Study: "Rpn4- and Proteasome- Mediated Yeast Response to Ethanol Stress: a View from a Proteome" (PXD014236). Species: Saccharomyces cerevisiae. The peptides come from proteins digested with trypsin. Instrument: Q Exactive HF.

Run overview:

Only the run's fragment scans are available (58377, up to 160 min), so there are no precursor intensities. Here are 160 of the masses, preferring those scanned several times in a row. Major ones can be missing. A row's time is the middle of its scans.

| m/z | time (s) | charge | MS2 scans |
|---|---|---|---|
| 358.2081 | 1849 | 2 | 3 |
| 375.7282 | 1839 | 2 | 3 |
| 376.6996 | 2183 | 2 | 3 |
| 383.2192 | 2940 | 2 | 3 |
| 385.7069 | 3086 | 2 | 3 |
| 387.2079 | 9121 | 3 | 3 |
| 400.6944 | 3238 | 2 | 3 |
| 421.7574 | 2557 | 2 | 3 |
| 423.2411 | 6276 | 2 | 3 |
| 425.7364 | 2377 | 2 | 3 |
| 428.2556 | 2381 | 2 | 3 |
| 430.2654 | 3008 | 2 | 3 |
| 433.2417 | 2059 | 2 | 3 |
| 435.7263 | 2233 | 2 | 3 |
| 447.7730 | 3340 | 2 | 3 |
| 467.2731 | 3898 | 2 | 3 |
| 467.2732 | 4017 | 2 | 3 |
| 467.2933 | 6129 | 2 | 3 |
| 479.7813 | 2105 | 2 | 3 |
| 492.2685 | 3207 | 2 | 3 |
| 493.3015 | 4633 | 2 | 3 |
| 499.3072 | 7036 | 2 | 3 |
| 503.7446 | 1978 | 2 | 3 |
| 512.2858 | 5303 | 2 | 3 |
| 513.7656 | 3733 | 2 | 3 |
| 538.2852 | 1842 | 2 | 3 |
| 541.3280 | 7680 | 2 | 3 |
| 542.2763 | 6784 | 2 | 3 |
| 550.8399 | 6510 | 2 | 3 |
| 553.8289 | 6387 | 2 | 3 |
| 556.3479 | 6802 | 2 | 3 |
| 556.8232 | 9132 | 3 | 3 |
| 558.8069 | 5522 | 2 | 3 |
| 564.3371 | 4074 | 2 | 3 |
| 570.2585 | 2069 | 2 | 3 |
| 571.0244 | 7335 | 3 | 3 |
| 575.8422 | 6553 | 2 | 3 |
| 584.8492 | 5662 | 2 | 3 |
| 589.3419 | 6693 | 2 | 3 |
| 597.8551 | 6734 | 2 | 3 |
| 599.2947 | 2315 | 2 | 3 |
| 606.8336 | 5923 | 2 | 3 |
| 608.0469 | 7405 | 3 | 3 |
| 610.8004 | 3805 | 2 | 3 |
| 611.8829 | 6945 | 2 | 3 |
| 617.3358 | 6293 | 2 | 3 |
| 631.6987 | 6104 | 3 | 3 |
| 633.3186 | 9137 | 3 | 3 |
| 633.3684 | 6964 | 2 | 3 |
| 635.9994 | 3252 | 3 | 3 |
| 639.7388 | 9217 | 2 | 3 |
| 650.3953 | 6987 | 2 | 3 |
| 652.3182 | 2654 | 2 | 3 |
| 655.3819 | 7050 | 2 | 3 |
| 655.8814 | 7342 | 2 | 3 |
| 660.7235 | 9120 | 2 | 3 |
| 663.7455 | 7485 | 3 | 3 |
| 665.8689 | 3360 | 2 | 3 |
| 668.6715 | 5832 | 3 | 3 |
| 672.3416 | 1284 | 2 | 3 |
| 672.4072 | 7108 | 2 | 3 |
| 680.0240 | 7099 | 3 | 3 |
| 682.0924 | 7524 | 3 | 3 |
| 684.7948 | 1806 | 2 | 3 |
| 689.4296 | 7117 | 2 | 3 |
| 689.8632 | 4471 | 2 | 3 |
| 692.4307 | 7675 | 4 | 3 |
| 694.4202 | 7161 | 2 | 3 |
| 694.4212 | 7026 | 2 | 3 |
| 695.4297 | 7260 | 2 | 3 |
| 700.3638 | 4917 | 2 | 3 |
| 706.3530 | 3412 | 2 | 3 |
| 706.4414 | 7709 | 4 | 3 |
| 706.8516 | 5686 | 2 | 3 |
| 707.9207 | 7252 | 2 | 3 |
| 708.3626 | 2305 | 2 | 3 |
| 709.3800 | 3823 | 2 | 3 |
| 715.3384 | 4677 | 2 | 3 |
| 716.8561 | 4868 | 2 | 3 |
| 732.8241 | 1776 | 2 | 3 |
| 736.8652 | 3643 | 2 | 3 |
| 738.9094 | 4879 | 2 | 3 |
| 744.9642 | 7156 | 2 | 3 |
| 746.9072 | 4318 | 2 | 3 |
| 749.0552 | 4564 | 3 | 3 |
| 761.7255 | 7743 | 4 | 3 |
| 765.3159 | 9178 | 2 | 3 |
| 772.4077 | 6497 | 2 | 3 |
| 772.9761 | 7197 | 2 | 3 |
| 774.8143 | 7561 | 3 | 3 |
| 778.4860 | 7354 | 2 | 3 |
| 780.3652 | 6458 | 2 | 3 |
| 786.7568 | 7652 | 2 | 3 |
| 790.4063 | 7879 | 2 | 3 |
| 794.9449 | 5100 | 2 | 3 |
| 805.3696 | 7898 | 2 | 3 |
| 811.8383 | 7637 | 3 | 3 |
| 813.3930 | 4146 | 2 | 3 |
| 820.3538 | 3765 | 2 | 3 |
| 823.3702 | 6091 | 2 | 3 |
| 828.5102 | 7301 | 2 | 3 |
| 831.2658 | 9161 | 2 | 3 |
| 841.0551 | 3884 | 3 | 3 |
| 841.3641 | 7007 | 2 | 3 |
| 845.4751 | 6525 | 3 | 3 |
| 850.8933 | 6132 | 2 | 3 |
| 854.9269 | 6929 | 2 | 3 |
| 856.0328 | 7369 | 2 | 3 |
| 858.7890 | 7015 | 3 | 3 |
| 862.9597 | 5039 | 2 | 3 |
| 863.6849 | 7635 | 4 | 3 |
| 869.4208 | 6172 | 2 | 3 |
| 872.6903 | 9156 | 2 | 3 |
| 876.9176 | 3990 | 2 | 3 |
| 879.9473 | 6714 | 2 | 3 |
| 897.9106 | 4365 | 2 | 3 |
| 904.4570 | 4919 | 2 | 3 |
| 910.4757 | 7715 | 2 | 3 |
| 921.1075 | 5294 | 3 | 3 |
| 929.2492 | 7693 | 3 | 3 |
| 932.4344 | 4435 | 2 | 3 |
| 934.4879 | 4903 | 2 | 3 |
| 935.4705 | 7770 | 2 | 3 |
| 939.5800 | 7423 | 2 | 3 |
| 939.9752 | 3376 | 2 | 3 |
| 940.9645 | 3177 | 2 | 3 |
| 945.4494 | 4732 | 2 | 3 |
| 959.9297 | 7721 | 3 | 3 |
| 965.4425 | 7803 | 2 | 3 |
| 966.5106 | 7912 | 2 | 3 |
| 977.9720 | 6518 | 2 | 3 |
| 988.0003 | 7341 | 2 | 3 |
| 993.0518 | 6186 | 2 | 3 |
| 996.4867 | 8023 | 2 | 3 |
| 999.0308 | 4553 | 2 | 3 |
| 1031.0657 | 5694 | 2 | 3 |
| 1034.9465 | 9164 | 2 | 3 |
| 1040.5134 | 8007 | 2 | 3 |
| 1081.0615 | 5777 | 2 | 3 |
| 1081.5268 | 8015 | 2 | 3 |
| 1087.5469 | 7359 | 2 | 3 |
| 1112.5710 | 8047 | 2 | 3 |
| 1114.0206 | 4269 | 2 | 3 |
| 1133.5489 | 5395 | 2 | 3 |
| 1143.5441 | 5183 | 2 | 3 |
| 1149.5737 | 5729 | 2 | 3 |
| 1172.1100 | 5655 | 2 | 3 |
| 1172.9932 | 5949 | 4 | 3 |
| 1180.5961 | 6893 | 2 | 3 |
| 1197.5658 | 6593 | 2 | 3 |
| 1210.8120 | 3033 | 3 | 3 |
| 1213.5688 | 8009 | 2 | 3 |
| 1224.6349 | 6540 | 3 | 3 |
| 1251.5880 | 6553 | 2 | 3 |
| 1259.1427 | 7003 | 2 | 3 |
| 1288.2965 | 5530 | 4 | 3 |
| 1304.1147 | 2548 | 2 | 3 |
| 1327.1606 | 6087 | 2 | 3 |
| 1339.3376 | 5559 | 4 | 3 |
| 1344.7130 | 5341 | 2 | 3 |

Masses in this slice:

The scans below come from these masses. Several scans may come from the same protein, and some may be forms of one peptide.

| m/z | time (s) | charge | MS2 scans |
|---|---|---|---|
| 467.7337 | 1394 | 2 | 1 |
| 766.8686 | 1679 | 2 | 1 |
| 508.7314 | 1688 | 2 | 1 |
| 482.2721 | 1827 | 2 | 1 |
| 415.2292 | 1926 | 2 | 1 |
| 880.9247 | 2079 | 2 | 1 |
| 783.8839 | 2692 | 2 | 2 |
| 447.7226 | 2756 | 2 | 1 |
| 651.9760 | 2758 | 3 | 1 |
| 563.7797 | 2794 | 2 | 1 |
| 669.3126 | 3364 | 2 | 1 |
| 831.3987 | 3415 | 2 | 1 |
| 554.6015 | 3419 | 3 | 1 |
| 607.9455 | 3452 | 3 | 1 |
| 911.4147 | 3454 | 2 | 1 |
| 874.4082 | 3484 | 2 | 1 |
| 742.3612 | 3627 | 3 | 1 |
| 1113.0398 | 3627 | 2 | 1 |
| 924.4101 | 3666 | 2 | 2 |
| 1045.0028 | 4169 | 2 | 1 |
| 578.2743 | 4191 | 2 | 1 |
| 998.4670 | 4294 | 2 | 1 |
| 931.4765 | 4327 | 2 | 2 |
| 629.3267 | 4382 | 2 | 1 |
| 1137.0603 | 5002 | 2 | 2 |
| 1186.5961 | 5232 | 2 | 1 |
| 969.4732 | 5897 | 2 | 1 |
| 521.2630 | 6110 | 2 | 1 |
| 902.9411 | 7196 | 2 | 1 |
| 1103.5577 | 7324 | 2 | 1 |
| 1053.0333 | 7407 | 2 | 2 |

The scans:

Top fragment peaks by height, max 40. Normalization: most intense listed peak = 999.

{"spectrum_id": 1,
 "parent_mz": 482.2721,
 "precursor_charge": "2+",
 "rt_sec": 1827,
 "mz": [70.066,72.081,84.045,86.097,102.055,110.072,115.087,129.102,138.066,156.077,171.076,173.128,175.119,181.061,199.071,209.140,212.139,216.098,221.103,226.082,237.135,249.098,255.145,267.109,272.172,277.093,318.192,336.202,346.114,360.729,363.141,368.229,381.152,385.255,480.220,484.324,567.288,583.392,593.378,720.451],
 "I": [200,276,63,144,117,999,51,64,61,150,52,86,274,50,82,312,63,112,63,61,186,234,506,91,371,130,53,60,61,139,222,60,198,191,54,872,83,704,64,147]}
Call: NEHVVLPR
Confidence: confident, 99%
From: Hexokinase-2 (HXK2, P04807)
Fragment matches: 70.07 (immonium P); 72.08 (immonium V); 84.05 (immonium E-H2O); 86.10 (immonium L/I); 102.06 (immonium E); 110.07 (immonium H); 175.12 (y1); 209.14 (internal HV-CO); 216.10 (a2); 226.08 (b2-H2O); 237.14 (internal HV); 249.10 (internal EH-H2O); 255.15 (y2-NH3); 267.11 (internal EH); 272.17 (y2); 336.20 (internal HVV); 360.73 (y6(2+)); 363.14 (b3-H2O); 368.23 (y3-NH3); 381.15 (b3); 385.26 (y3); 480.22 (b4); 484.32 (y4); 583.39 (y5); 720.45 (y6)

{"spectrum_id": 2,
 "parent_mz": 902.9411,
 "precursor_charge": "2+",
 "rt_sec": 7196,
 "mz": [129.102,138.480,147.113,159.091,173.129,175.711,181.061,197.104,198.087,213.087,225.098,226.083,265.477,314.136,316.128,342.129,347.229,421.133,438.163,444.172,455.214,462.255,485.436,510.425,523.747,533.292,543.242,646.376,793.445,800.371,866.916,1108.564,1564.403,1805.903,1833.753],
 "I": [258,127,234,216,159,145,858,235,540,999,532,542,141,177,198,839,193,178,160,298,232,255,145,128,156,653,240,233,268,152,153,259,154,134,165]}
Call: QNPDELWEFIADSLK
Confidence: confident, 99%
From: Hexokinase-2 (HXK2, P04807)
Fragment matches: 129.10 (y1-H2O); 147.11 (y1); 159.09 (immonium W); 225.10 (b2-H2O); 226.08 (b2-NH3); 342.13 (internal PDE); 347.23 (y3); 438.16 (b4-NH3); 455.21 (internal PDEL); 462.26 (y4); 533.29 (y5); 646.38 (y6); 793.45 (y7); 1108.56 (y9)

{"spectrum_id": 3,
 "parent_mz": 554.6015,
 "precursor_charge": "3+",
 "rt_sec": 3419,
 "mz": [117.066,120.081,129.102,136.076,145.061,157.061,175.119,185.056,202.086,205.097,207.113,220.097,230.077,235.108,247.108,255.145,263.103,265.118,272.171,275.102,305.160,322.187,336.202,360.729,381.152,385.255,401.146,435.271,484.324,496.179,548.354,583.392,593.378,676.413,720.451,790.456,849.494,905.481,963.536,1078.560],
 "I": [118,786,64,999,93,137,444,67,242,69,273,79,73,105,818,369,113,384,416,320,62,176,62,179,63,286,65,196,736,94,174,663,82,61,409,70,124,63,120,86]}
Against scan 1, the neutral mass is about 698.25 Da heavier. The peaks in common include that scan's y1, y2, y3, y4, y5, y6 and y6(2+).
Call: EYGSFDNEHVVLPR
Confidence: confident, 99%
From: Hexokinase-2 (HXK2, P04807)
Fragment matches: 117.07 (internal GS-CO); 120.08 (immonium F); 136.08 (immonium Y); 145.06 (internal GS); 175.12 (y1); 207.11 (internal SF-CO); 230.08 (internal DN); 235.11 (internal SF); 255.15 (y2-NH3); 263.10 (internal FD); 265.12 (a2); 272.17 (y2); 275.10 (b2-H2O); 336.20 (internal HVV); 360.73 (y6(2+)); 381.15 (internal NEH); 385.26 (y3); 484.32 (y4); 496.18 (internal DNEH); 583.39 (y5); 720.45 (y6); 849.49 (y7); 963.54 (y8); 1078.56 (y9)

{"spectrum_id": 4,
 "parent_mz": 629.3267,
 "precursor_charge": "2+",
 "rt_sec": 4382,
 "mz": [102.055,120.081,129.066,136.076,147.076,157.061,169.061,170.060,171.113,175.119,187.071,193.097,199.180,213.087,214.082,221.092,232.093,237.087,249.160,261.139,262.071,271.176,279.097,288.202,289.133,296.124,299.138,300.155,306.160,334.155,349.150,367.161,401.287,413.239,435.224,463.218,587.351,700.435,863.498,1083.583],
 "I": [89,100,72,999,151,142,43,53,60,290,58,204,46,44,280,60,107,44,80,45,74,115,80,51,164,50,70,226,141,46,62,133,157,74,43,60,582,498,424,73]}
Call: SSGYYLGEILR
Confidence: confident, 99%
From: Hexokinase-2 (HXK2, P04807)
Fragment matches: 102.06 (immonium E); 136.08 (immonium Y); 147.08 (a2); 157.06 (b2-H2O); 169.06 (internal GE-H2O); 171.11 (internal LG); 175.12 (y1); 187.07 (internal GE); 193.10 (internal GY-CO); 214.08 (b3-H2O); 221.09 (internal GY); 232.09 (b3); 271.18 (y2-NH3); 288.20 (y2); 300.16 (internal LGE); 401.29 (y3); 413.24 (internal LGEI); 463.22 (internal YLGE); 587.35 (y5); 700.44 (y6); 863.50 (y7); 1083.58 (y9)

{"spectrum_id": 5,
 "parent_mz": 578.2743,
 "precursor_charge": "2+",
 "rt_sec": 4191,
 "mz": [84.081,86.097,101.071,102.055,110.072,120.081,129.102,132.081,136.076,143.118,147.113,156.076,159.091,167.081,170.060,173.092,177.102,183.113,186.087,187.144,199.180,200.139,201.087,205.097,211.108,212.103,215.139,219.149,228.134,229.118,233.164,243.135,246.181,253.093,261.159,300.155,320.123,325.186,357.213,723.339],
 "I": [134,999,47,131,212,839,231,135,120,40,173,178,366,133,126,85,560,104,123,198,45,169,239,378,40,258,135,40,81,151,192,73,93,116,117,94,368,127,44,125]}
Call: GFDIPNIENH
Confidence: possible, 45%
From: Hexokinase-2 (HXK2, P04807), if the peptide is right
Fragment matches: 86.10 (immonium L/I); 102.06 (immonium E); 110.07 (immonium H); 120.08 (immonium F); 156.08 (y1); 177.10 (a2); 200.14 (internal NI-CO); 205.10 (b2); 212.10 (internal PN); 215.14 (internal IE-CO); 228.13 (internal NI); 229.12 (internal DI); 243.14 (internal IE); 253.09 (y2-NH3); 320.12 (b3); 325.19 (internal IPN); 723.34 (y6)

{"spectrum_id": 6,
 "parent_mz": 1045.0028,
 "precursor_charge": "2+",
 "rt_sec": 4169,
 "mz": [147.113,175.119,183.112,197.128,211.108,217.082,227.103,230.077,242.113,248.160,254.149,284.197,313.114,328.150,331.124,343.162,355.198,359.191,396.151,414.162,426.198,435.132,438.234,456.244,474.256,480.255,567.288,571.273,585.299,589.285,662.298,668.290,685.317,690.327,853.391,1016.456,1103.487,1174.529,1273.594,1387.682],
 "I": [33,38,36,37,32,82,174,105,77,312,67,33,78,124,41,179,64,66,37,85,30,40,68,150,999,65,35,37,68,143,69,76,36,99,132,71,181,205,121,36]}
Call: INDTTGTLVASYYTDPETK
Confidence: confident, 99%
From: Hexokinase-2 (HXK2, P04807)
Fragment matches: 147.11 (y1); 211.11 (b2-NH3); 217.08 (internal DT); 227.10 (internal PE); 230.08 (internal ND); 248.16 (y2); 284.20 (internal LVA); 313.11 (internal NDT-H2O); 328.15 (internal PET); 331.12 (internal NDT); 343.16 (b3); 359.19 (y3-H2O); 426.20 (b4-H2O); 456.24 (y4-H2O); 474.26 (y4); 571.27 (y5-H2O); 589.29 (y5); 685.32 (b7-H2O); 690.33 (y6); 853.39 (y7); 1016.46 (y8); 1103.49 (y9); 1174.53 (y10); 1273.59 (y11)

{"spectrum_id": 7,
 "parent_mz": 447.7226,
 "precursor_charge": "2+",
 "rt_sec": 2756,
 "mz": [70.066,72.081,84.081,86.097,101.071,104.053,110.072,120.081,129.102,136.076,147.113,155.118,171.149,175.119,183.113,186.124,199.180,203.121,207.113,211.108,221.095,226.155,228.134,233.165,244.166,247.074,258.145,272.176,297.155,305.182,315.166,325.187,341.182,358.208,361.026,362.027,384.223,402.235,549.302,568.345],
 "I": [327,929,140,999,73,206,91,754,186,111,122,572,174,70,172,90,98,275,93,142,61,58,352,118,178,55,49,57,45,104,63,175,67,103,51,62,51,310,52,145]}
Call: VMDFPTGK
Confidence: likely, 75%
From: Hexokinase-2 (HXK2, P04807), if the peptide is right
Fragment matches: 70.07 (immonium P); 72.08 (immonium V); 84.08 (immonium K-NH3); 104.05 (immonium M); 120.08 (immonium F); 129.10 (y1-H2O); 147.11 (y1); 186.12 (y2-H2O); 203.12 (a2); 247.07 (internal MD); 305.18 (y3); 384.22 (y4-H2O); 402.24 (y4); 549.30 (y5)

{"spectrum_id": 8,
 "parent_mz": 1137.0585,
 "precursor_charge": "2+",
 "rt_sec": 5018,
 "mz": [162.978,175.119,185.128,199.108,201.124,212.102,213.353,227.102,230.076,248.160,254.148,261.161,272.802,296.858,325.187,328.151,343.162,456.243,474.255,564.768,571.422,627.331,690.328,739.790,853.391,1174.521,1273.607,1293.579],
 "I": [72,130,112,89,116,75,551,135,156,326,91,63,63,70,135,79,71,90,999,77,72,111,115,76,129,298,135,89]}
Against scan 6, the neutral mass is about 184.11 Da heavier. Recurring here: that scan's y2, y4, y6, y7, y10 and y11.
Call: ALINDTTGTLVASYYTDPETK
Confidence: probable, 90%
From: Hexokinase-2 (HXK2, P04807)
Fragment matches: 185.13 (b2); 199.11 (internal PE-CO); 227.10 (internal PE); 230.08 (internal ND); 248.16 (y2); 328.15 (internal PET); 343.16 (internal IND); 456.24 (y4-H2O); 474.26 (y4); 690.33 (y6); 853.39 (y7); 1174.52 (y10); 1273.61 (y11)

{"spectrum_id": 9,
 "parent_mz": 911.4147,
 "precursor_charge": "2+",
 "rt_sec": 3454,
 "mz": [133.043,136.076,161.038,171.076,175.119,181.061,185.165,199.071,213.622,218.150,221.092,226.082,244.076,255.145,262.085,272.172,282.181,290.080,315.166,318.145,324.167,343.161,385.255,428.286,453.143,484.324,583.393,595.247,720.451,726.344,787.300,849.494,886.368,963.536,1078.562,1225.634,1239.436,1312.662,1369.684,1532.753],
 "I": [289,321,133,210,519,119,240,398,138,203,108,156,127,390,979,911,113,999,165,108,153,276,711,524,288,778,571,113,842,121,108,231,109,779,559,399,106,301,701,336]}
Against scan 3, the neutral mass is about 160.03 Da heavier. Shared peaks include scan 3's y2, y3, y4, y5, y6, y7, y8 and y9.
Call: C[Carbamidomethyl]EYGSFDNEHVVLPR
Confidence: confident, 99%
From: Hexokinase-2 (HXK2, P04807)
Fragment matches: 133.04 (a1); 136.08 (immonium Y); 175.12 (y1); 221.09 (internal YG); 255.15 (y2-NH3); 262.09 (a2); 272.17 (y2); 290.08 (b2); 385.26 (y3); 453.14 (b3); 484.32 (y4); 583.39 (y5); 720.45 (y6); 849.49 (y7); 963.54 (y8); 1078.56 (y9); 1225.63 (y10); 1239.44 (b10); 1312.66 (y11); 1369.68 (y12); 1532.75 (y13)

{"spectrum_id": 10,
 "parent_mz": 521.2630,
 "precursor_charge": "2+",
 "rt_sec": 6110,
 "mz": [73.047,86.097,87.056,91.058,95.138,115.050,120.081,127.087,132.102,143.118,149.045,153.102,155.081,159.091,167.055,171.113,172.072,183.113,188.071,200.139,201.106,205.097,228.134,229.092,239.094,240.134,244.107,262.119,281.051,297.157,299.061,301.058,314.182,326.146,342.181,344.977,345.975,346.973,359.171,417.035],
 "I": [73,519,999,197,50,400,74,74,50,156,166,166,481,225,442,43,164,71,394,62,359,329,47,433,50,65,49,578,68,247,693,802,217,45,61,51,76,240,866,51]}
Call: GGNIPMIPGW
Confidence: confident, 99%
From: Hexokinase-2 (HXK2, P04807) (or a close relative)
Fragment matches: 86.10 (immonium L/I); 87.06 (a2); 115.05 (b2); 127.09 (internal PG-CO); 155.08 (internal PG); 159.09 (immonium W); 172.07 (internal GN); 200.14 (internal NI-CO); 205.10 (y1); 228.13 (internal NI); 229.09 (b3); 244.11 (y2-H2O); 262.12 (y2); 314.18 (a4); 342.18 (b4); 359.17 (y3)

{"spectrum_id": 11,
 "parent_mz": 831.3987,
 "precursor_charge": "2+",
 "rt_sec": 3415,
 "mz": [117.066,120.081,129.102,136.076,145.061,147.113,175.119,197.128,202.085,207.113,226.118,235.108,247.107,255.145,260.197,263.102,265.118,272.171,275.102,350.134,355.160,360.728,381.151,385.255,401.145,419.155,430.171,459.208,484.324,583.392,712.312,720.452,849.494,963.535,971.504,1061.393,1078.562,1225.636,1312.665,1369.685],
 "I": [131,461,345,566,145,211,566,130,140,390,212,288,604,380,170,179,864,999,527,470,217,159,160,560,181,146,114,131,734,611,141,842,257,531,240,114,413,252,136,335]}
Same neutral mass as scan 3, at another charge and at about the same time. Shared peaks include scan 3's y2, y3, y4, y5, y6, y7, y8 and y9.
Call: EYGSFDNEHVVLPR
Confidence: confident, 99%
From: Hexokinase-2 (HXK2, P04807)
Fragment matches: 117.07 (internal GS-CO); 120.08 (immonium F); 136.08 (immonium Y); 145.06 (internal GS); 175.12 (y1); 207.11 (internal SF-CO); 235.11 (internal SF); 255.15 (y2-NH3); 263.10 (internal FD); 265.12 (a2); 272.17 (y2); 275.10 (b2-H2O); 350.13 (b3); 381.15 (internal NEH); 385.26 (y3); 419.16 (b4-H2O); 484.32 (y4); 583.39 (y5); 720.45 (y6); 849.49 (y7); 963.54 (y8); 1061.39 (b9-H2O); 1078.56 (y9); 1225.64 (y10); 1312.67 (y11); 1369.69 (y12)

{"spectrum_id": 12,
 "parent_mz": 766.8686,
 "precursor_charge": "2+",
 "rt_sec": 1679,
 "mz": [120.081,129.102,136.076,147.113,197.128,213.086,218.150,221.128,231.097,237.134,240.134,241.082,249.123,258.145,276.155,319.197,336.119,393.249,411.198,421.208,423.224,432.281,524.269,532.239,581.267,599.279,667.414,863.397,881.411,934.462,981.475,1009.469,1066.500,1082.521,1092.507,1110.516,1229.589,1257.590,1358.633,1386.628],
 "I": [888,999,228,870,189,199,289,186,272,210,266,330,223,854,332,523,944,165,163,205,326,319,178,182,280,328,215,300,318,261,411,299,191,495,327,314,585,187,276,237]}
Call: EESPRPGQQTFEK
Confidence: confident, 99%
From: Hexokinase-2 (HXK2, P04807)
Fragment matches: 120.08 (immonium F); 129.10 (y1-H2O); 147.11 (y1); 221.13 (internal TF-CO); 231.10 (a2); 241.08 (b2-H2O); 249.12 (internal TF); 258.15 (y2-H2O); 276.16 (y2); 411.20 (internal PGQQ); 423.22 (y3); 524.27 (y4); 581.27 (b5-H2O); 599.28 (b5); 863.40 (b8-H2O); 881.41 (b8); 934.46 (y8); 981.48 (a9); 1009.47 (b9); 1082.52 (a10); 1092.51 (b10-H2O); 1110.52 (b10); 1229.59 (a11); 1257.59 (b11); 1358.63 (a12); 1386.63 (b12)

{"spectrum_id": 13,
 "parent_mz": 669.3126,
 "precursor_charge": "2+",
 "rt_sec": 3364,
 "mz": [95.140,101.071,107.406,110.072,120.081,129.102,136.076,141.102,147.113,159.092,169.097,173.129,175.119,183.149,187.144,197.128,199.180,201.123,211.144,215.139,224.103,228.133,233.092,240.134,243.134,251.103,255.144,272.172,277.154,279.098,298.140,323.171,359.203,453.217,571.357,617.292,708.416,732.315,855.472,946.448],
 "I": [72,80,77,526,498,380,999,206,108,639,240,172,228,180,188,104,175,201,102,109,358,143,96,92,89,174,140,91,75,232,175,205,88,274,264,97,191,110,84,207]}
Call: YDITIDEESPR
Confidence: confident, 99%
From: Hexokinase-2 (HXK2, P04807)
Fragment matches: 136.08 (immonium Y); 175.12 (y1); 251.10 (a2); 255.14 (y2-NH3); 272.17 (y2); 279.10 (b2); 359.20 (y3); 617.29 (y5); 732.32 (y6); 946.45 (y8)

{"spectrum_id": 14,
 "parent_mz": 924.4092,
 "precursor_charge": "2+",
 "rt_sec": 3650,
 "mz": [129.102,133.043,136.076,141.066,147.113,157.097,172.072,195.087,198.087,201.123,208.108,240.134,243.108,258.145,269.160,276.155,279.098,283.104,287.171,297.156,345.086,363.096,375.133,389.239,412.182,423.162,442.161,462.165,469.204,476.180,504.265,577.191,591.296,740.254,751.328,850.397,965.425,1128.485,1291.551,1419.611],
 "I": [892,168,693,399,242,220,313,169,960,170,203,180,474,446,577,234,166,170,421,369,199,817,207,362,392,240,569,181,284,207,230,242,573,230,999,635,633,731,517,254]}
Call: GTGVNGAYYDVC[Carbamidomethyl]SDIEK
Confidence: confident, 99%
From: Hexokinase-2 (HXK2, P04807)
Fragment matches: 129.10 (y1-H2O); 133.04 (immonium C(cam)); 136.08 (immonium Y); 141.07 (b2-H2O); 147.11 (y1); 157.10 (internal GV); 172.07 (internal NG); 198.09 (b3-H2O); 243.11 (internal NGA); 258.15 (y2-H2O); 276.16 (y2); 279.10 (internal YD); 297.16 (b4-H2O); 345.09 (internal C[Carbamidomethyl]SD-H2O); 363.10 (internal C[Carbamidomethyl]SD); 375.13 (internal DVC[Carbamidomethyl]); 389.24 (y3); 412.18 (b5-NH3); 442.16 (internal YYD); 462.17 (internal DVC[Carbamidomethyl]S); 469.20 (b6-NH3); 476.18 (internal C[Carbamidomethyl]SDI); 504.27 (y4); 591.30 (y5); 751.33 (y6); 850.40 (y7); 965.43 (y8); 1128.49 (y9); 1291.55 (y10); 1419.61 (y12)

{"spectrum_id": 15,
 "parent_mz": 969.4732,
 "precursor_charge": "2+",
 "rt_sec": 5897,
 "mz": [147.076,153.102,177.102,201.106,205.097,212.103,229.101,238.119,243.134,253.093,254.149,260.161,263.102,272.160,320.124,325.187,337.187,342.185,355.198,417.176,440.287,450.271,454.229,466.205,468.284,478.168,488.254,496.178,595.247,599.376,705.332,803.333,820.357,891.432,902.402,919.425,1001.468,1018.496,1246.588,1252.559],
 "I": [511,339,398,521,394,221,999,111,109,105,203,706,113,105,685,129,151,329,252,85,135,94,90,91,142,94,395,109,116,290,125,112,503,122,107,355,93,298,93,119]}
Call: GFDIPNIENHDVVPMLQ
Confidence: likely, 80%
From: Hexokinase-2 (HXK2, P04807), if the peptide is right
Fragment matches: 147.08 (y1); 177.10 (a2); 205.10 (b2); 243.13 (y2-NH3); 260.16 (y2); 320.12 (b3); 325.19 (internal IPN); 342.19 (internal PML); 454.23 (internal PNIE); 466.21 (internal NHDV); 488.25 (y4); 496.18 (internal ENHD); 705.33 (internal PNIENH); 1252.56 (b11)

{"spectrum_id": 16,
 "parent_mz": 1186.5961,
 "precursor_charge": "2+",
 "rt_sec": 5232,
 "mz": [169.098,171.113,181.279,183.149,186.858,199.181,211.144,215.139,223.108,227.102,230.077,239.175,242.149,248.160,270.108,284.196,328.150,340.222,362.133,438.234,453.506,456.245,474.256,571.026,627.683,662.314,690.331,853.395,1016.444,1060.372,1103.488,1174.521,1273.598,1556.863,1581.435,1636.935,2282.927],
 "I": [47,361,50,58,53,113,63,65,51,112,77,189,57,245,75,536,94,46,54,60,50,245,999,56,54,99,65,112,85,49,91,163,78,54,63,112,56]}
Against scan 8, this peptide measures about 99.08 Da heavier. Shared peaks include scan 8's y2, y4, y6, y7, y10 and y11. Moved by the same mass: that scan's b2 to 284.20 (b3 here).
Call: VALINDTTGTLVASYYTDPETK
Confidence: probable, 90%
From: Hexokinase-2 (HXK2, P04807)
Fragment matches: 171.11 (b2); 215.14 (internal TL); 227.10 (internal PE); 230.08 (internal ND); 248.16 (y2); 284.20 (b3); 328.15 (internal PET); 456.25 (y4-H2O); 474.26 (y4); 690.33 (y6); 853.40 (y7); 1016.44 (y8); 1103.49 (y9); 1174.52 (y10); 1273.60 (y11)

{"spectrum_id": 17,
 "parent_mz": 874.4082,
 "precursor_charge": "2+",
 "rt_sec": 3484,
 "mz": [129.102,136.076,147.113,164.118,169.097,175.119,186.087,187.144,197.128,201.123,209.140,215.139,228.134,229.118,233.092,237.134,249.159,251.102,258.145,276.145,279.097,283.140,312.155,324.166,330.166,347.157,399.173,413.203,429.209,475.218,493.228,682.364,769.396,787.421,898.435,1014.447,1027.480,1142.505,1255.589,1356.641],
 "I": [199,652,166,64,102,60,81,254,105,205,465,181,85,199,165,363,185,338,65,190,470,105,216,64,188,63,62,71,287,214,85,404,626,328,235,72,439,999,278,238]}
Relative to scan 13, this peptide measures about 410.19 Da heavier. Shared peaks include that scan's b2. Moved by the same mass: that scan's y2 to 682.36 (y6 here), y3 to 769.40 (y7 here), y5 to 1027.48 (y9 here), y6 to 1142.51 (y10 here), y8 to 1356.64 (y12 here).
Call: YDITIDEESPRPGQQ
Confidence: confident, 99%
From: Hexokinase-2 (HXK2, P04807)
Fragment matches: 136.08 (immonium Y); 186.09 (internal GQ); 187.14 (internal IT-CO); 197.13 (internal IT-H2O); 201.12 (internal DI-CO); 215.14 (internal IT); 229.12 (internal DI); 251.10 (a2); 279.10 (b2); 283.14 (internal PGQ); 312.16 (internal DIT-H2O); 330.17 (internal DIT); 429.21 (y4); 475.22 (b4-H2O); 493.23 (b4); 682.36 (y6); 769.40 (y7); 898.44 (y8); 1027.48 (y9); 1142.51 (y10); 1255.59 (y11); 1356.64 (y12)

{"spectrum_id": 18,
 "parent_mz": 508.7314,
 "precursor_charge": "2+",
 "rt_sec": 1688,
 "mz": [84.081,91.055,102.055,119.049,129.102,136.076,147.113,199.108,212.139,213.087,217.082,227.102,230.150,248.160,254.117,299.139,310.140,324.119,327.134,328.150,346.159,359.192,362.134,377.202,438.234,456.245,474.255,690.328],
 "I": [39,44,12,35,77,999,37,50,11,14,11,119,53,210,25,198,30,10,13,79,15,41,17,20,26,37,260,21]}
Relative to scan 6, this peptide measures about 1072.54 Da lighter. Shared peaks include that scan's y1, y2, y4 and y6.
Call: YYTDPETK
Confidence: confident, 99%
From: Hexokinase-2 (HXK2, P04807) (or a close relative)
Fragment matches: 84.08 (immonium K-NH3); 102.06 (immonium E); 129.10 (y1-H2O); 136.08 (immonium Y); 147.11 (y1); 199.11 (internal PE-CO); 213.09 (internal DP); 217.08 (internal TD); 227.10 (internal PE); 230.15 (y2-H2O); 248.16 (y2); 299.14 (a2); 310.14 (internal PET-H2O); 327.13 (b2); 328.15 (internal PET); 359.19 (y3-H2O); 377.20 (y3); 456.25 (y4-H2O); 474.26 (y4); 690.33 (y6)

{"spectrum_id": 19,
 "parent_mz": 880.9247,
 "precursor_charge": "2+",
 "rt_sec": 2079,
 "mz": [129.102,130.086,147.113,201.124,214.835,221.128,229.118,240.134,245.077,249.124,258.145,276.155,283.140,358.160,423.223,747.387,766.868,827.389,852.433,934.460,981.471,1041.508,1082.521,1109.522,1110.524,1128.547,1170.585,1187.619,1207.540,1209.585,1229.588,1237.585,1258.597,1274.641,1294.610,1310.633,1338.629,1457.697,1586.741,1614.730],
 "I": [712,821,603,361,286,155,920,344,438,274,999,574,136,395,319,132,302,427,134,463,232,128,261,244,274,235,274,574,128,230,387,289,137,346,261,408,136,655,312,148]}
Relative to scan 12, the neutral mass is about 228.11 Da heavier. The peaks in common include that scan's y1, y2, y3 and y8. Shifted by that mass: scan 12's b5 to 827.39 (b7 here), b8 to 1109.52 (b10 here), b9 to 1237.59 (b11 here), b10 to 1338.63 (b12 here), b12 to 1614.73 (b14 here).
Call: IDEESPRPGQQTFEK
Confidence: confident, 99%
From: Hexokinase-2 (HXK2, P04807)
Fragment matches: 129.10 (y1-H2O); 130.09 (y1-NH3); 147.11 (y1); 201.12 (a2); 221.13 (internal TF-CO); 229.12 (b2); 245.08 (internal DE); 249.12 (internal TF); 258.15 (y2-H2O); 276.16 (y2); 283.14 (internal PGQ); 358.16 (b3); 423.22 (y3); 766.87 (y13(2+)); 827.39 (b7); 934.46 (y8); 981.47 (b9); 1109.52 (b10); 1110.52 (b10 iso1); 1170.59 (y10-NH3); 1187.62 (y10); 1209.59 (a11); 1237.59 (b11); 1274.64 (y11); 1310.63 (a12); 1338.63 (b12); 1586.74 (a14); 1614.73 (b14)

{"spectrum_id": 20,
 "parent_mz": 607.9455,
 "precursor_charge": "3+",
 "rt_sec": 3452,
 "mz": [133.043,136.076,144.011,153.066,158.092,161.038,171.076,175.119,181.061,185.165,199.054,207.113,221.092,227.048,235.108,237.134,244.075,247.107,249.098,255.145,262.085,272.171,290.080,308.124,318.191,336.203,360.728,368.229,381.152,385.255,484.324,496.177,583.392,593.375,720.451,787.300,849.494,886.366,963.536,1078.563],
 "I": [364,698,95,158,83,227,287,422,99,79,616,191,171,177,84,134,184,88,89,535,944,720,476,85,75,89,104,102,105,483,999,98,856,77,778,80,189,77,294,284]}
Same neutral mass as scan 9, in a different charge state and at about the same time. The peaks in common include that scan's y2, y3, y4, y5, y6, y7, y8 and y9.
Call: C[Carbamidomethyl]EYGSFDNEHVVLPR
Confidence: confident, 99%
From: Hexokinase-2 (HXK2, P04807)
Fragment matches: 133.04 (a1); 136.08 (immonium Y); 158.09 (y1-NH3); 175.12 (y1); 207.11 (internal SF-CO); 221.09 (internal YG); 235.11 (internal SF); 237.13 (internal HV); 255.15 (y2-NH3); 262.09 (a2); 272.17 (y2); 290.08 (b2); 308.12 (internal YGS); 336.20 (internal HVV); 360.73 (y6(2+)); 368.23 (y3-NH3); 381.15 (internal NEH); 385.26 (y3); 484.32 (y4); 496.18 (internal DNEH); 583.39 (y5); 720.45 (y6); 849.49 (y7); 963.54 (y8); 1078.56 (y9)

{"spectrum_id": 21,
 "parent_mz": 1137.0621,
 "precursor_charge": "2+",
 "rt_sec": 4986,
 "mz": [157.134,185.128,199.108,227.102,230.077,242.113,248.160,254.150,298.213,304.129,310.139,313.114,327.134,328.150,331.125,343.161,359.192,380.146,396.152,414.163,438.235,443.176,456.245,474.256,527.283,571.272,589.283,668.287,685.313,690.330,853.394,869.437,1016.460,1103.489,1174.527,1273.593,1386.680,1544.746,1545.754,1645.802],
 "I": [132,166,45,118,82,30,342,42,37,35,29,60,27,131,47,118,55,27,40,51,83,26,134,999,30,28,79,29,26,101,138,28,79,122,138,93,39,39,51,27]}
The same precursor as scan 8. Shared peaks include that scan's b2, y2, y4, y6, y7, y10 and y11.
Call: ALINDTTGTLVASYYTDPETK
Confidence: confident, 99%
From: Hexokinase-2 (HXK2, P04807)
Fragment matches: 157.13 (a2); 185.13 (b2); 199.11 (internal PE-CO); 227.10 (internal PE); 230.08 (internal ND); 248.16 (y2); 298.21 (b3); 310.14 (internal PET-H2O); 313.11 (internal NDT-H2O); 327.13 (internal YY); 328.15 (internal PET); 331.13 (internal NDT); 343.16 (internal IND); 359.19 (y3-H2O); 380.15 (internal YTD); 414.16 (internal SYY); 443.18 (internal TDPE); 456.25 (y4-H2O); 474.26 (y4); 527.28 (b5); 571.27 (y5-H2O); 589.28 (y5); 690.33 (y6); 853.39 (y7); 869.44 (b9-H2O); 1016.46 (y8); 1103.49 (y9); 1174.53 (y10); 1273.59 (y11); 1386.68 (y12); 1544.75 (y14); 1545.75 (y14 iso1); 1645.80 (y15)

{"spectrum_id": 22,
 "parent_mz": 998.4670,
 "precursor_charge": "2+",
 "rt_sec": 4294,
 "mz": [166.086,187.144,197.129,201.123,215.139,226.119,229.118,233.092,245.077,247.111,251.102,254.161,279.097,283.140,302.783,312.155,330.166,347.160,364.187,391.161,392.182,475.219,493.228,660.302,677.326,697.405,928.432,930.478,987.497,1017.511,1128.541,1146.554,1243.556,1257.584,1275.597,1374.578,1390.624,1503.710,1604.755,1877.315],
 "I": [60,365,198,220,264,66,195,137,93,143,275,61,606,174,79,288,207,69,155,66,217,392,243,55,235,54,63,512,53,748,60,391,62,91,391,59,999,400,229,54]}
Against scan 17, the neutral mass is about 248.12 Da heavier. The peaks in common include scan 17's b2 and b4. Shifted by that mass: scan 17's y4 to 677.33 (y6 here), y6 to 930.48 (y8 here), y7 to 1017.51 (y9 here), y8 to 1146.55 (y10 here), y9 to 1275.60 (y11 here).
Call: YDITIDEESPRPGQQTF
Confidence: confident, 99%
From: Hexokinase-2 (HXK2, P04807)
Fragment matches: 166.09 (y1); 187.14 (internal IT-CO); 197.13 (internal IT-H2O); 201.12 (internal DI-CO); 215.14 (internal IT); 229.12 (internal DI); 245.08 (internal DE); 251.10 (a2); 254.16 (internal PR); 279.10 (b2); 283.14 (internal PGQ); 312.16 (internal DIT-H2O); 330.17 (internal DIT); 364.19 (a3); 392.18 (b3); 475.22 (b4-H2O); 493.23 (b4); 677.33 (y6); 930.48 (y8); 1017.51 (y9); 1128.54 (y10-H2O); 1146.55 (y10); 1257.58 (y11-H2O); 1275.60 (y11); 1390.62 (y12); 1503.71 (y13); 1604.76 (y14)

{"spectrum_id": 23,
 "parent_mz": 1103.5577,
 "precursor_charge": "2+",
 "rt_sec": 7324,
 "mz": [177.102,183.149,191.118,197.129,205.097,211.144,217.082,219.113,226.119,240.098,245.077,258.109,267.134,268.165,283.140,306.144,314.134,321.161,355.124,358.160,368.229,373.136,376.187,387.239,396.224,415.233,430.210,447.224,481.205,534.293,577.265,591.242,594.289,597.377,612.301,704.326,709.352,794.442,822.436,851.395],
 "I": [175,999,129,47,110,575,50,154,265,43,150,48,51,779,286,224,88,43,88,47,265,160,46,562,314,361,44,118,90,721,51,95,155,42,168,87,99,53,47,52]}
Call: AFIDEQFPQGISEPIPLGFT
Confidence: probable, 85%
From: Hexokinase-2 (HXK2, P04807)
Fragment matches: 191.12 (a2); 219.11 (b2); 267.13 (y2); 306.14 (y3-H2O); 447.22 (b4); 534.29 (y5); 704.33 (b6); 851.40 (b7)

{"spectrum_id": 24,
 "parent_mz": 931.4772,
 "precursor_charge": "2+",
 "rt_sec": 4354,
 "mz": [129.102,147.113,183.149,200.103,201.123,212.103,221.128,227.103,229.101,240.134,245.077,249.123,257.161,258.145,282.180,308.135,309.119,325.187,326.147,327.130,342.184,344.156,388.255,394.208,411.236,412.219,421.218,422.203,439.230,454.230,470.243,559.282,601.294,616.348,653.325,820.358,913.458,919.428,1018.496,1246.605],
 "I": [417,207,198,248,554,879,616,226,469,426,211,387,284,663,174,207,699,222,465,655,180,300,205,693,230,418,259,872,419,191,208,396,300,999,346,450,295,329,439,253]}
Call: DIPNIENHDVVPMLQK
Confidence: possible, 60%
From: Hexokinase-2 (HXK2, P04807), if the peptide is right
Fragment matches: 129.10 (y1-H2O); 147.11 (y1); 201.12 (a2); 257.16 (y2-H2O); 258.15 (y2-NH3); 325.19 (internal IPN); 342.18 (internal PML); 388.26 (y3); 422.20 (b4-H2O); 454.23 (internal PNIE); 470.24 (internal PMLQ); 616.35 (y5); 1246.61 (b11)

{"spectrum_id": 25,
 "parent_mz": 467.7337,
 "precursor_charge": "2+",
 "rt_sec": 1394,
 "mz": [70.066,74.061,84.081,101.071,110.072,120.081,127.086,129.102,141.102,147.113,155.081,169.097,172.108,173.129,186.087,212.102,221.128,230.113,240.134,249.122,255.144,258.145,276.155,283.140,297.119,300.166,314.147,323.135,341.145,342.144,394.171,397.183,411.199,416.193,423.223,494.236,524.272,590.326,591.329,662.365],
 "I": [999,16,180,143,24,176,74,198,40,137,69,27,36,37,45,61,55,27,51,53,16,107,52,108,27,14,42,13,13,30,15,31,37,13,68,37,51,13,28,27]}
Against scan 12, this peptide measures about 598.27 Da lighter. The peaks in common include scan 12's y1, y2, y3 and y4. Moved by the same mass: that scan's b8 to 283.14 (b3 here), b9 to 411.20 (b4 here).
Call: PGQQTFEK
Confidence: confident, 99%
From: Hexokinase-2 (HXK2, P04807)
Fragment matches: 70.07 (immonium P); 74.06 (immonium T); 84.08 (immonium K-NH3); 101.07 (immonium Q); 120.08 (immonium F); 127.09 (a2); 129.10 (y1-H2O); 147.11 (y1); 155.08 (b2); 186.09 (internal GQ); 212.10 (internal QT-H2O); 221.13 (internal TF-CO); 230.11 (internal QT); 249.12 (internal TF); 255.14 (a3); 258.15 (y2-H2O); 276.16 (y2); 283.14 (b3); 314.15 (internal GQQ); 394.17 (b4-NH3); 411.20 (b4); 423.22 (y3); 494.24 (b5-H2O); 524.27 (y4)

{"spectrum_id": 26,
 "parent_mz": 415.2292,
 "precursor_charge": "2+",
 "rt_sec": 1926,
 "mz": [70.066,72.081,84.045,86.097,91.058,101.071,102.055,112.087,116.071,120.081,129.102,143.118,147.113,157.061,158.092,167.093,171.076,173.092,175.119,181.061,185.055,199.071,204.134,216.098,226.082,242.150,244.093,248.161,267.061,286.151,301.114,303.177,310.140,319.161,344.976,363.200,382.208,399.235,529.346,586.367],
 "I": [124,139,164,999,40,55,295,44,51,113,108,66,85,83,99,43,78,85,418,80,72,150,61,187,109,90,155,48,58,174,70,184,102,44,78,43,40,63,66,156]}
Call: NEGILQR
Confidence: probable, 90%
From: Hexokinase-2 (HXK2, P04807) (or a close relative)
Fragment matches: 84.05 (immonium E-H2O); 86.10 (immonium L/I); 101.07 (immonium Q); 102.06 (immonium E); 112.09 (immonium R-NH3); 158.09 (y1-NH3); 175.12 (y1); 216.10 (a2); 226.08 (b2-H2O); 242.15 (internal LQ); 244.09 (b2); 286.15 (y2-NH3); 301.11 (b3); 303.18 (y2); 399.24 (y3-NH3); 529.35 (y4); 586.37 (y5)

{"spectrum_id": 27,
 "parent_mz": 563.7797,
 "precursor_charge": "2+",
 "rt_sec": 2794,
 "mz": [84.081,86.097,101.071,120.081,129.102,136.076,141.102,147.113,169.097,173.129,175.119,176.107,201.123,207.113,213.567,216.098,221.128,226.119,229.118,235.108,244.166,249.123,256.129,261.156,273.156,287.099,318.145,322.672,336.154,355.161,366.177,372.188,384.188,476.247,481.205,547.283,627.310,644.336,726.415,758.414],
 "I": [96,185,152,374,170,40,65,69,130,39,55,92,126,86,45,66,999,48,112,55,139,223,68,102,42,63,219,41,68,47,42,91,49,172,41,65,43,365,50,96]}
Call: TFSFPASQNK
Confidence: confident, 99%
From: Hexokinase-2 (HXK2, P04807)
Fragment matches: 84.08 (immonium K-NH3); 101.07 (immonium Q); 120.08 (immonium F); 129.10 (y1-H2O); 141.10 (internal PA-CO); 147.11 (y1); 169.10 (internal PA); 207.11 (internal FS-CO); 216.10 (internal SQ); 221.13 (a2); 235.11 (internal FS); 249.12 (b2); 256.13 (internal PAS); 261.16 (y2); 318.15 (b3-H2O); 322.67 (y6(2+)); 336.15 (b3); 372.19 (y3-NH3); 384.19 (internal PASQ); 476.25 (y4); 547.28 (y5); 627.31 (y6-NH3); 644.34 (y6)

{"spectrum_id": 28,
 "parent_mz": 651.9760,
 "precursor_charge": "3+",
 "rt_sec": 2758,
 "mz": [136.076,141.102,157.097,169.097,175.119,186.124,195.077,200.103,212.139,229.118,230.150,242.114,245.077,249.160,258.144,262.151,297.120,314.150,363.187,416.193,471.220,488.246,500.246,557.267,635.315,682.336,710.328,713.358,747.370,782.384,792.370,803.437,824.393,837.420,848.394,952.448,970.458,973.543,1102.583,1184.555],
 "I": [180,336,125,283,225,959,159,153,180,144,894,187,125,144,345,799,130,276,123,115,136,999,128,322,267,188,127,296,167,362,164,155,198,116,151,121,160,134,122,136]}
Call: NVEDAQLDVEQGVGHTDK
Confidence: probable, 90%
From: Protein SSO1 (SSO1, P32867)
Fragment matches: 186.12 (a2); 242.11 (y4-NH3(2+)); 363.19 (y3); 500.25 (y4); 557.27 (y5); 713.36 (y7); 824.39 (y8-NH3); 952.45 (y9-H2O); 970.46 (y9); 1184.56 (y11)

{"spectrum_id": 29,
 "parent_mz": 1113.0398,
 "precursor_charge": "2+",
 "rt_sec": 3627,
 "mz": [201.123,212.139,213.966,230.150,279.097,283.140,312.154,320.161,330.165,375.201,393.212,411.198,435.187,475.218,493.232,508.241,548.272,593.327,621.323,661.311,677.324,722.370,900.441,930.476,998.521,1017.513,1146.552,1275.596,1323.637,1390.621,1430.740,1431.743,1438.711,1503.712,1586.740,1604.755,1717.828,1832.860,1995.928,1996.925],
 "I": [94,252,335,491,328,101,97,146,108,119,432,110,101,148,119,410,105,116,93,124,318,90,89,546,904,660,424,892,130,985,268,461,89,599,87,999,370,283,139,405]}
Relative to scan 22, this peptide measures about 229.15 Da heavier. Shared peaks include scan 22's y6, y8, y9, y10, y11, y12, y13 and y14. Shifted by that mass: scan 22's b2 to 508.24 (b4 here), b3 to 621.32 (b5 here), b4 to 722.37 (b6 here).
Call: TKYDITIDEESPRPGQQTF
Confidence: confident, 99%
From: Hexokinase-2 (HXK2, P04807)
Fragment matches: 212.14 (b2-H2O); 230.15 (b2); 279.10 (internal YD); 283.14 (internal PGQ); 312.15 (internal DIT-H2O); 330.17 (internal DIT); 375.20 (b3-H2O); 393.21 (b3); 411.20 (internal PGQQ); 493.23 (internal YDIT); 508.24 (b4); 593.33 (a5); 621.32 (b5); 677.32 (y6); 722.37 (b6); 930.48 (y8); 1017.51 (y9); 1146.55 (y10); 1275.60 (y11); 1390.62 (y12); 1503.71 (y13); 1586.74 (y14-H2O); 1604.76 (y14); 1717.83 (y15); 1832.86 (y16); 1995.93 (y17)

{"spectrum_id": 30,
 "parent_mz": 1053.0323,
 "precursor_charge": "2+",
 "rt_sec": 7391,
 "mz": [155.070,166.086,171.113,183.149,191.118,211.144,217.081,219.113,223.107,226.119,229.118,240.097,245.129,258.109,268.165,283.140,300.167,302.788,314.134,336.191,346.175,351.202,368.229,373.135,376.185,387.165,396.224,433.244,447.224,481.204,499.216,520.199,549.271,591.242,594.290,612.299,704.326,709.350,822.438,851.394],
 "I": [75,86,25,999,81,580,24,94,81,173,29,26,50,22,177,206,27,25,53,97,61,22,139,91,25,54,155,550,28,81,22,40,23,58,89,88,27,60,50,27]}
Relative to scan 23, the neutral mass is about 101.05 Da lighter. Recurring here: that scan's b2, b4, b6 and b7. Moved by the same mass: that scan's y2 to 166.09 (y1 here), y5 to 433.24 (y4 here).
Call: AFIDEQFPQGISEPIPLGF
Confidence: probable, 90%
From: Hexokinase-2 (HXK2, P04807)
Fragment matches: 166.09 (y1); 191.12 (a2); 219.11 (b2); 223.11 (y2); 268.17 (internal PLG); 283.14 (internal PQG); 314.13 (internal SEP); 336.19 (y3); 373.14 (internal DEQ); 376.19 (internal FID); 396.22 (internal PQGI); 433.24 (y4); 447.22 (b4); 612.30 (internal PQGISE); 704.33 (b6); 851.39 (b7)

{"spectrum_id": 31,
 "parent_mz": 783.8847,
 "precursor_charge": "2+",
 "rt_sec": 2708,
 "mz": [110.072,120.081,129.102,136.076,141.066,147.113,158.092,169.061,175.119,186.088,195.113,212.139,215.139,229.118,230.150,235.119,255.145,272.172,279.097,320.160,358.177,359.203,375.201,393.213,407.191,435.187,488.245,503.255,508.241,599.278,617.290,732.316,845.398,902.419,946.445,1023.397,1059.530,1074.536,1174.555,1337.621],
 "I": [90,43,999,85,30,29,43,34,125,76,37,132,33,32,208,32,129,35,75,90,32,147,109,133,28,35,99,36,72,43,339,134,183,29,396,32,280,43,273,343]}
Relative to scan 13, the neutral mass is about 229.14 Da heavier. The peaks in common include scan 13's y1, y2, y3, y5, y6 and y8. Moved by the same mass: scan 13's b2 to 508.24 (b4 here).
Call: TKYDITIDEESPR
Confidence: confident, 99%
From: Hexokinase-2 (HXK2, P04807)
Fragment matches: 136.08 (immonium Y); 158.09 (y1-NH3); 175.12 (y1); 212.14 (b2-H2O); 215.14 (internal IT); 229.12 (internal DI); 230.15 (b2); 255.15 (y2-NH3); 272.17 (y2); 279.10 (internal YD); 359.20 (y3); 375.20 (b3-H2O); 393.21 (b3); 407.19 (internal KYD); 488.25 (y4); 508.24 (b4); 599.28 (y5-H2O); 617.29 (y5); 732.32 (y6); 845.40 (y7); 946.45 (y8); 1059.53 (y9); 1174.56 (y10); 1337.62 (y11)

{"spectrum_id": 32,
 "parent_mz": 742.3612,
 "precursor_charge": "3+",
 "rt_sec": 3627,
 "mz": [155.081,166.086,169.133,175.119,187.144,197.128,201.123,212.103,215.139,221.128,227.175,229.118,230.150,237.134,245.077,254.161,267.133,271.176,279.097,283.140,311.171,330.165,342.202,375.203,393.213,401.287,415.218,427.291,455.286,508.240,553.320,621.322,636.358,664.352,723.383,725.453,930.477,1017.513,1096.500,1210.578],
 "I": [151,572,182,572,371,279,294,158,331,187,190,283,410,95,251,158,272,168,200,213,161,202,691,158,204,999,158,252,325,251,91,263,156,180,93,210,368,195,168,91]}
The same neutral mass as scan 29, at another charge and at about the same time. Shared peaks include scan 29's b2, b3, b4, b5, y8 and y9.
Call: TKYDITIDEESPRPGQQTF
Confidence: probable, 90%
From: Hexokinase-2 (HXK2, P04807)
Fragment matches: 166.09 (y1); 230.15 (b2); 267.13 (y2); 283.14 (internal PGQ); 330.17 (internal DIT); 375.20 (b3-H2O); 393.21 (b3); 508.24 (b4); 621.32 (b5); 664.35 (internal PRPGQQ); 930.48 (y8); 1017.51 (y9)

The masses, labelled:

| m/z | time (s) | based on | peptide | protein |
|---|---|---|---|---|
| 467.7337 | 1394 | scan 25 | PGQQTFEK | HXK2 |
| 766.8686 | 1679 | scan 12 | EESPRPGQQTFEK | HXK2 |
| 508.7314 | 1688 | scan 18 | YYTDPETK | HXK2 (or a close relative) |
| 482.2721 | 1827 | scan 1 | NEHVVLPR | HXK2 |
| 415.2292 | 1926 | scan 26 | NEGILQR | HXK2 (or a close relative) |
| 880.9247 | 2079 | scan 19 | IDEESPRPGQQTFEK | HXK2 |
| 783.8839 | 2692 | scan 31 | TKYDITIDEESPR | HXK2 |
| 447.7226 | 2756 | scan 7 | VMDFPTGK (uncertain) | HXK2, if the peptide is right |
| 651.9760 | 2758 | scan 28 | NVEDAQLDVEQGVGHTDK | SSO1 |
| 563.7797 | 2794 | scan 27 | TFSFPASQNK | HXK2 |
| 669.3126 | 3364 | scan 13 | YDITIDEESPR | HXK2 |
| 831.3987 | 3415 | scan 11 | EYGSFDNEHVVLPR | HXK2 |
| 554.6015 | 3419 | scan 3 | EYGSFDNEHVVLPR | HXK2 |
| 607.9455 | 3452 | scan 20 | C[Carbamidomethyl]EYGSFDNEHVVLPR | HXK2 |
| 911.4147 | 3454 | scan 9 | C[Carbamidomethyl]EYGSFDNEHVVLPR | HXK2 |
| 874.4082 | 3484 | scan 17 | YDITIDEESPRPGQQ | HXK2 |
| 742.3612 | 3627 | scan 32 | TKYDITIDEESPRPGQQTF | HXK2 |
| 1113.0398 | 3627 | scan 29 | TKYDITIDEESPRPGQQTF | HXK2 |
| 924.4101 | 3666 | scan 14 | GTGVNGAYYDVC[Carbamidomethyl]SDIEK | HXK2 |
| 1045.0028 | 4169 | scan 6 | INDTTGTLVASYYTDPETK | HXK2 |
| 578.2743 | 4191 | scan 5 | GFDIPNIENH (only a guess) | HXK2, if the peptide is right |
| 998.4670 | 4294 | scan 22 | YDITIDEESPRPGQQTF | HXK2 |
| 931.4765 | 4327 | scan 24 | DIPNIENHDVVPMLQK (uncertain) | HXK2, if the peptide is right |
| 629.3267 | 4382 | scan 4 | SSGYYLGEILR | HXK2 |
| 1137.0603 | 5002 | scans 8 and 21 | ALINDTTGTLVASYYTDPETK | HXK2 |
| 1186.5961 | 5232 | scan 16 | VALINDTTGTLVASYYTDPETK | HXK2 |
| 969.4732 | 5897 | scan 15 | GFDIPNIENHDVVPMLQ (uncertain) | HXK2, if the peptide is right |
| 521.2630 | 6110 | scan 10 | GGNIPMIPGW | HXK2 (or a close relative) |
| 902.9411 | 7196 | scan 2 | QNPDELWEFIADSLK | HXK2 |
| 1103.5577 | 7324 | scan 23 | AFIDEQFPQGISEPIPLGFT | HXK2 |
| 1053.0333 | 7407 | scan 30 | AFIDEQFPQGISEPIPLGF | HXK2 |

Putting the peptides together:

- Scans 1, 2, 3, 4, 6, 8, 9, 10, 11, 12, 13, 14, 16, 17, 18, 19, 20, 21, 22, 23, 25, 26, 27, 29, 30, 31 and 32: 23 peptides of Hexokinase-2 (HXK2, P04807). These scans cover residues 60-69, 122-165, 167-173, 206-227, 233-249, 268-303 and 305-315 of its 486 residues. 3 of the peptides could also come from a close relative. Scans 5, 7, 15 and 24 may belong here too.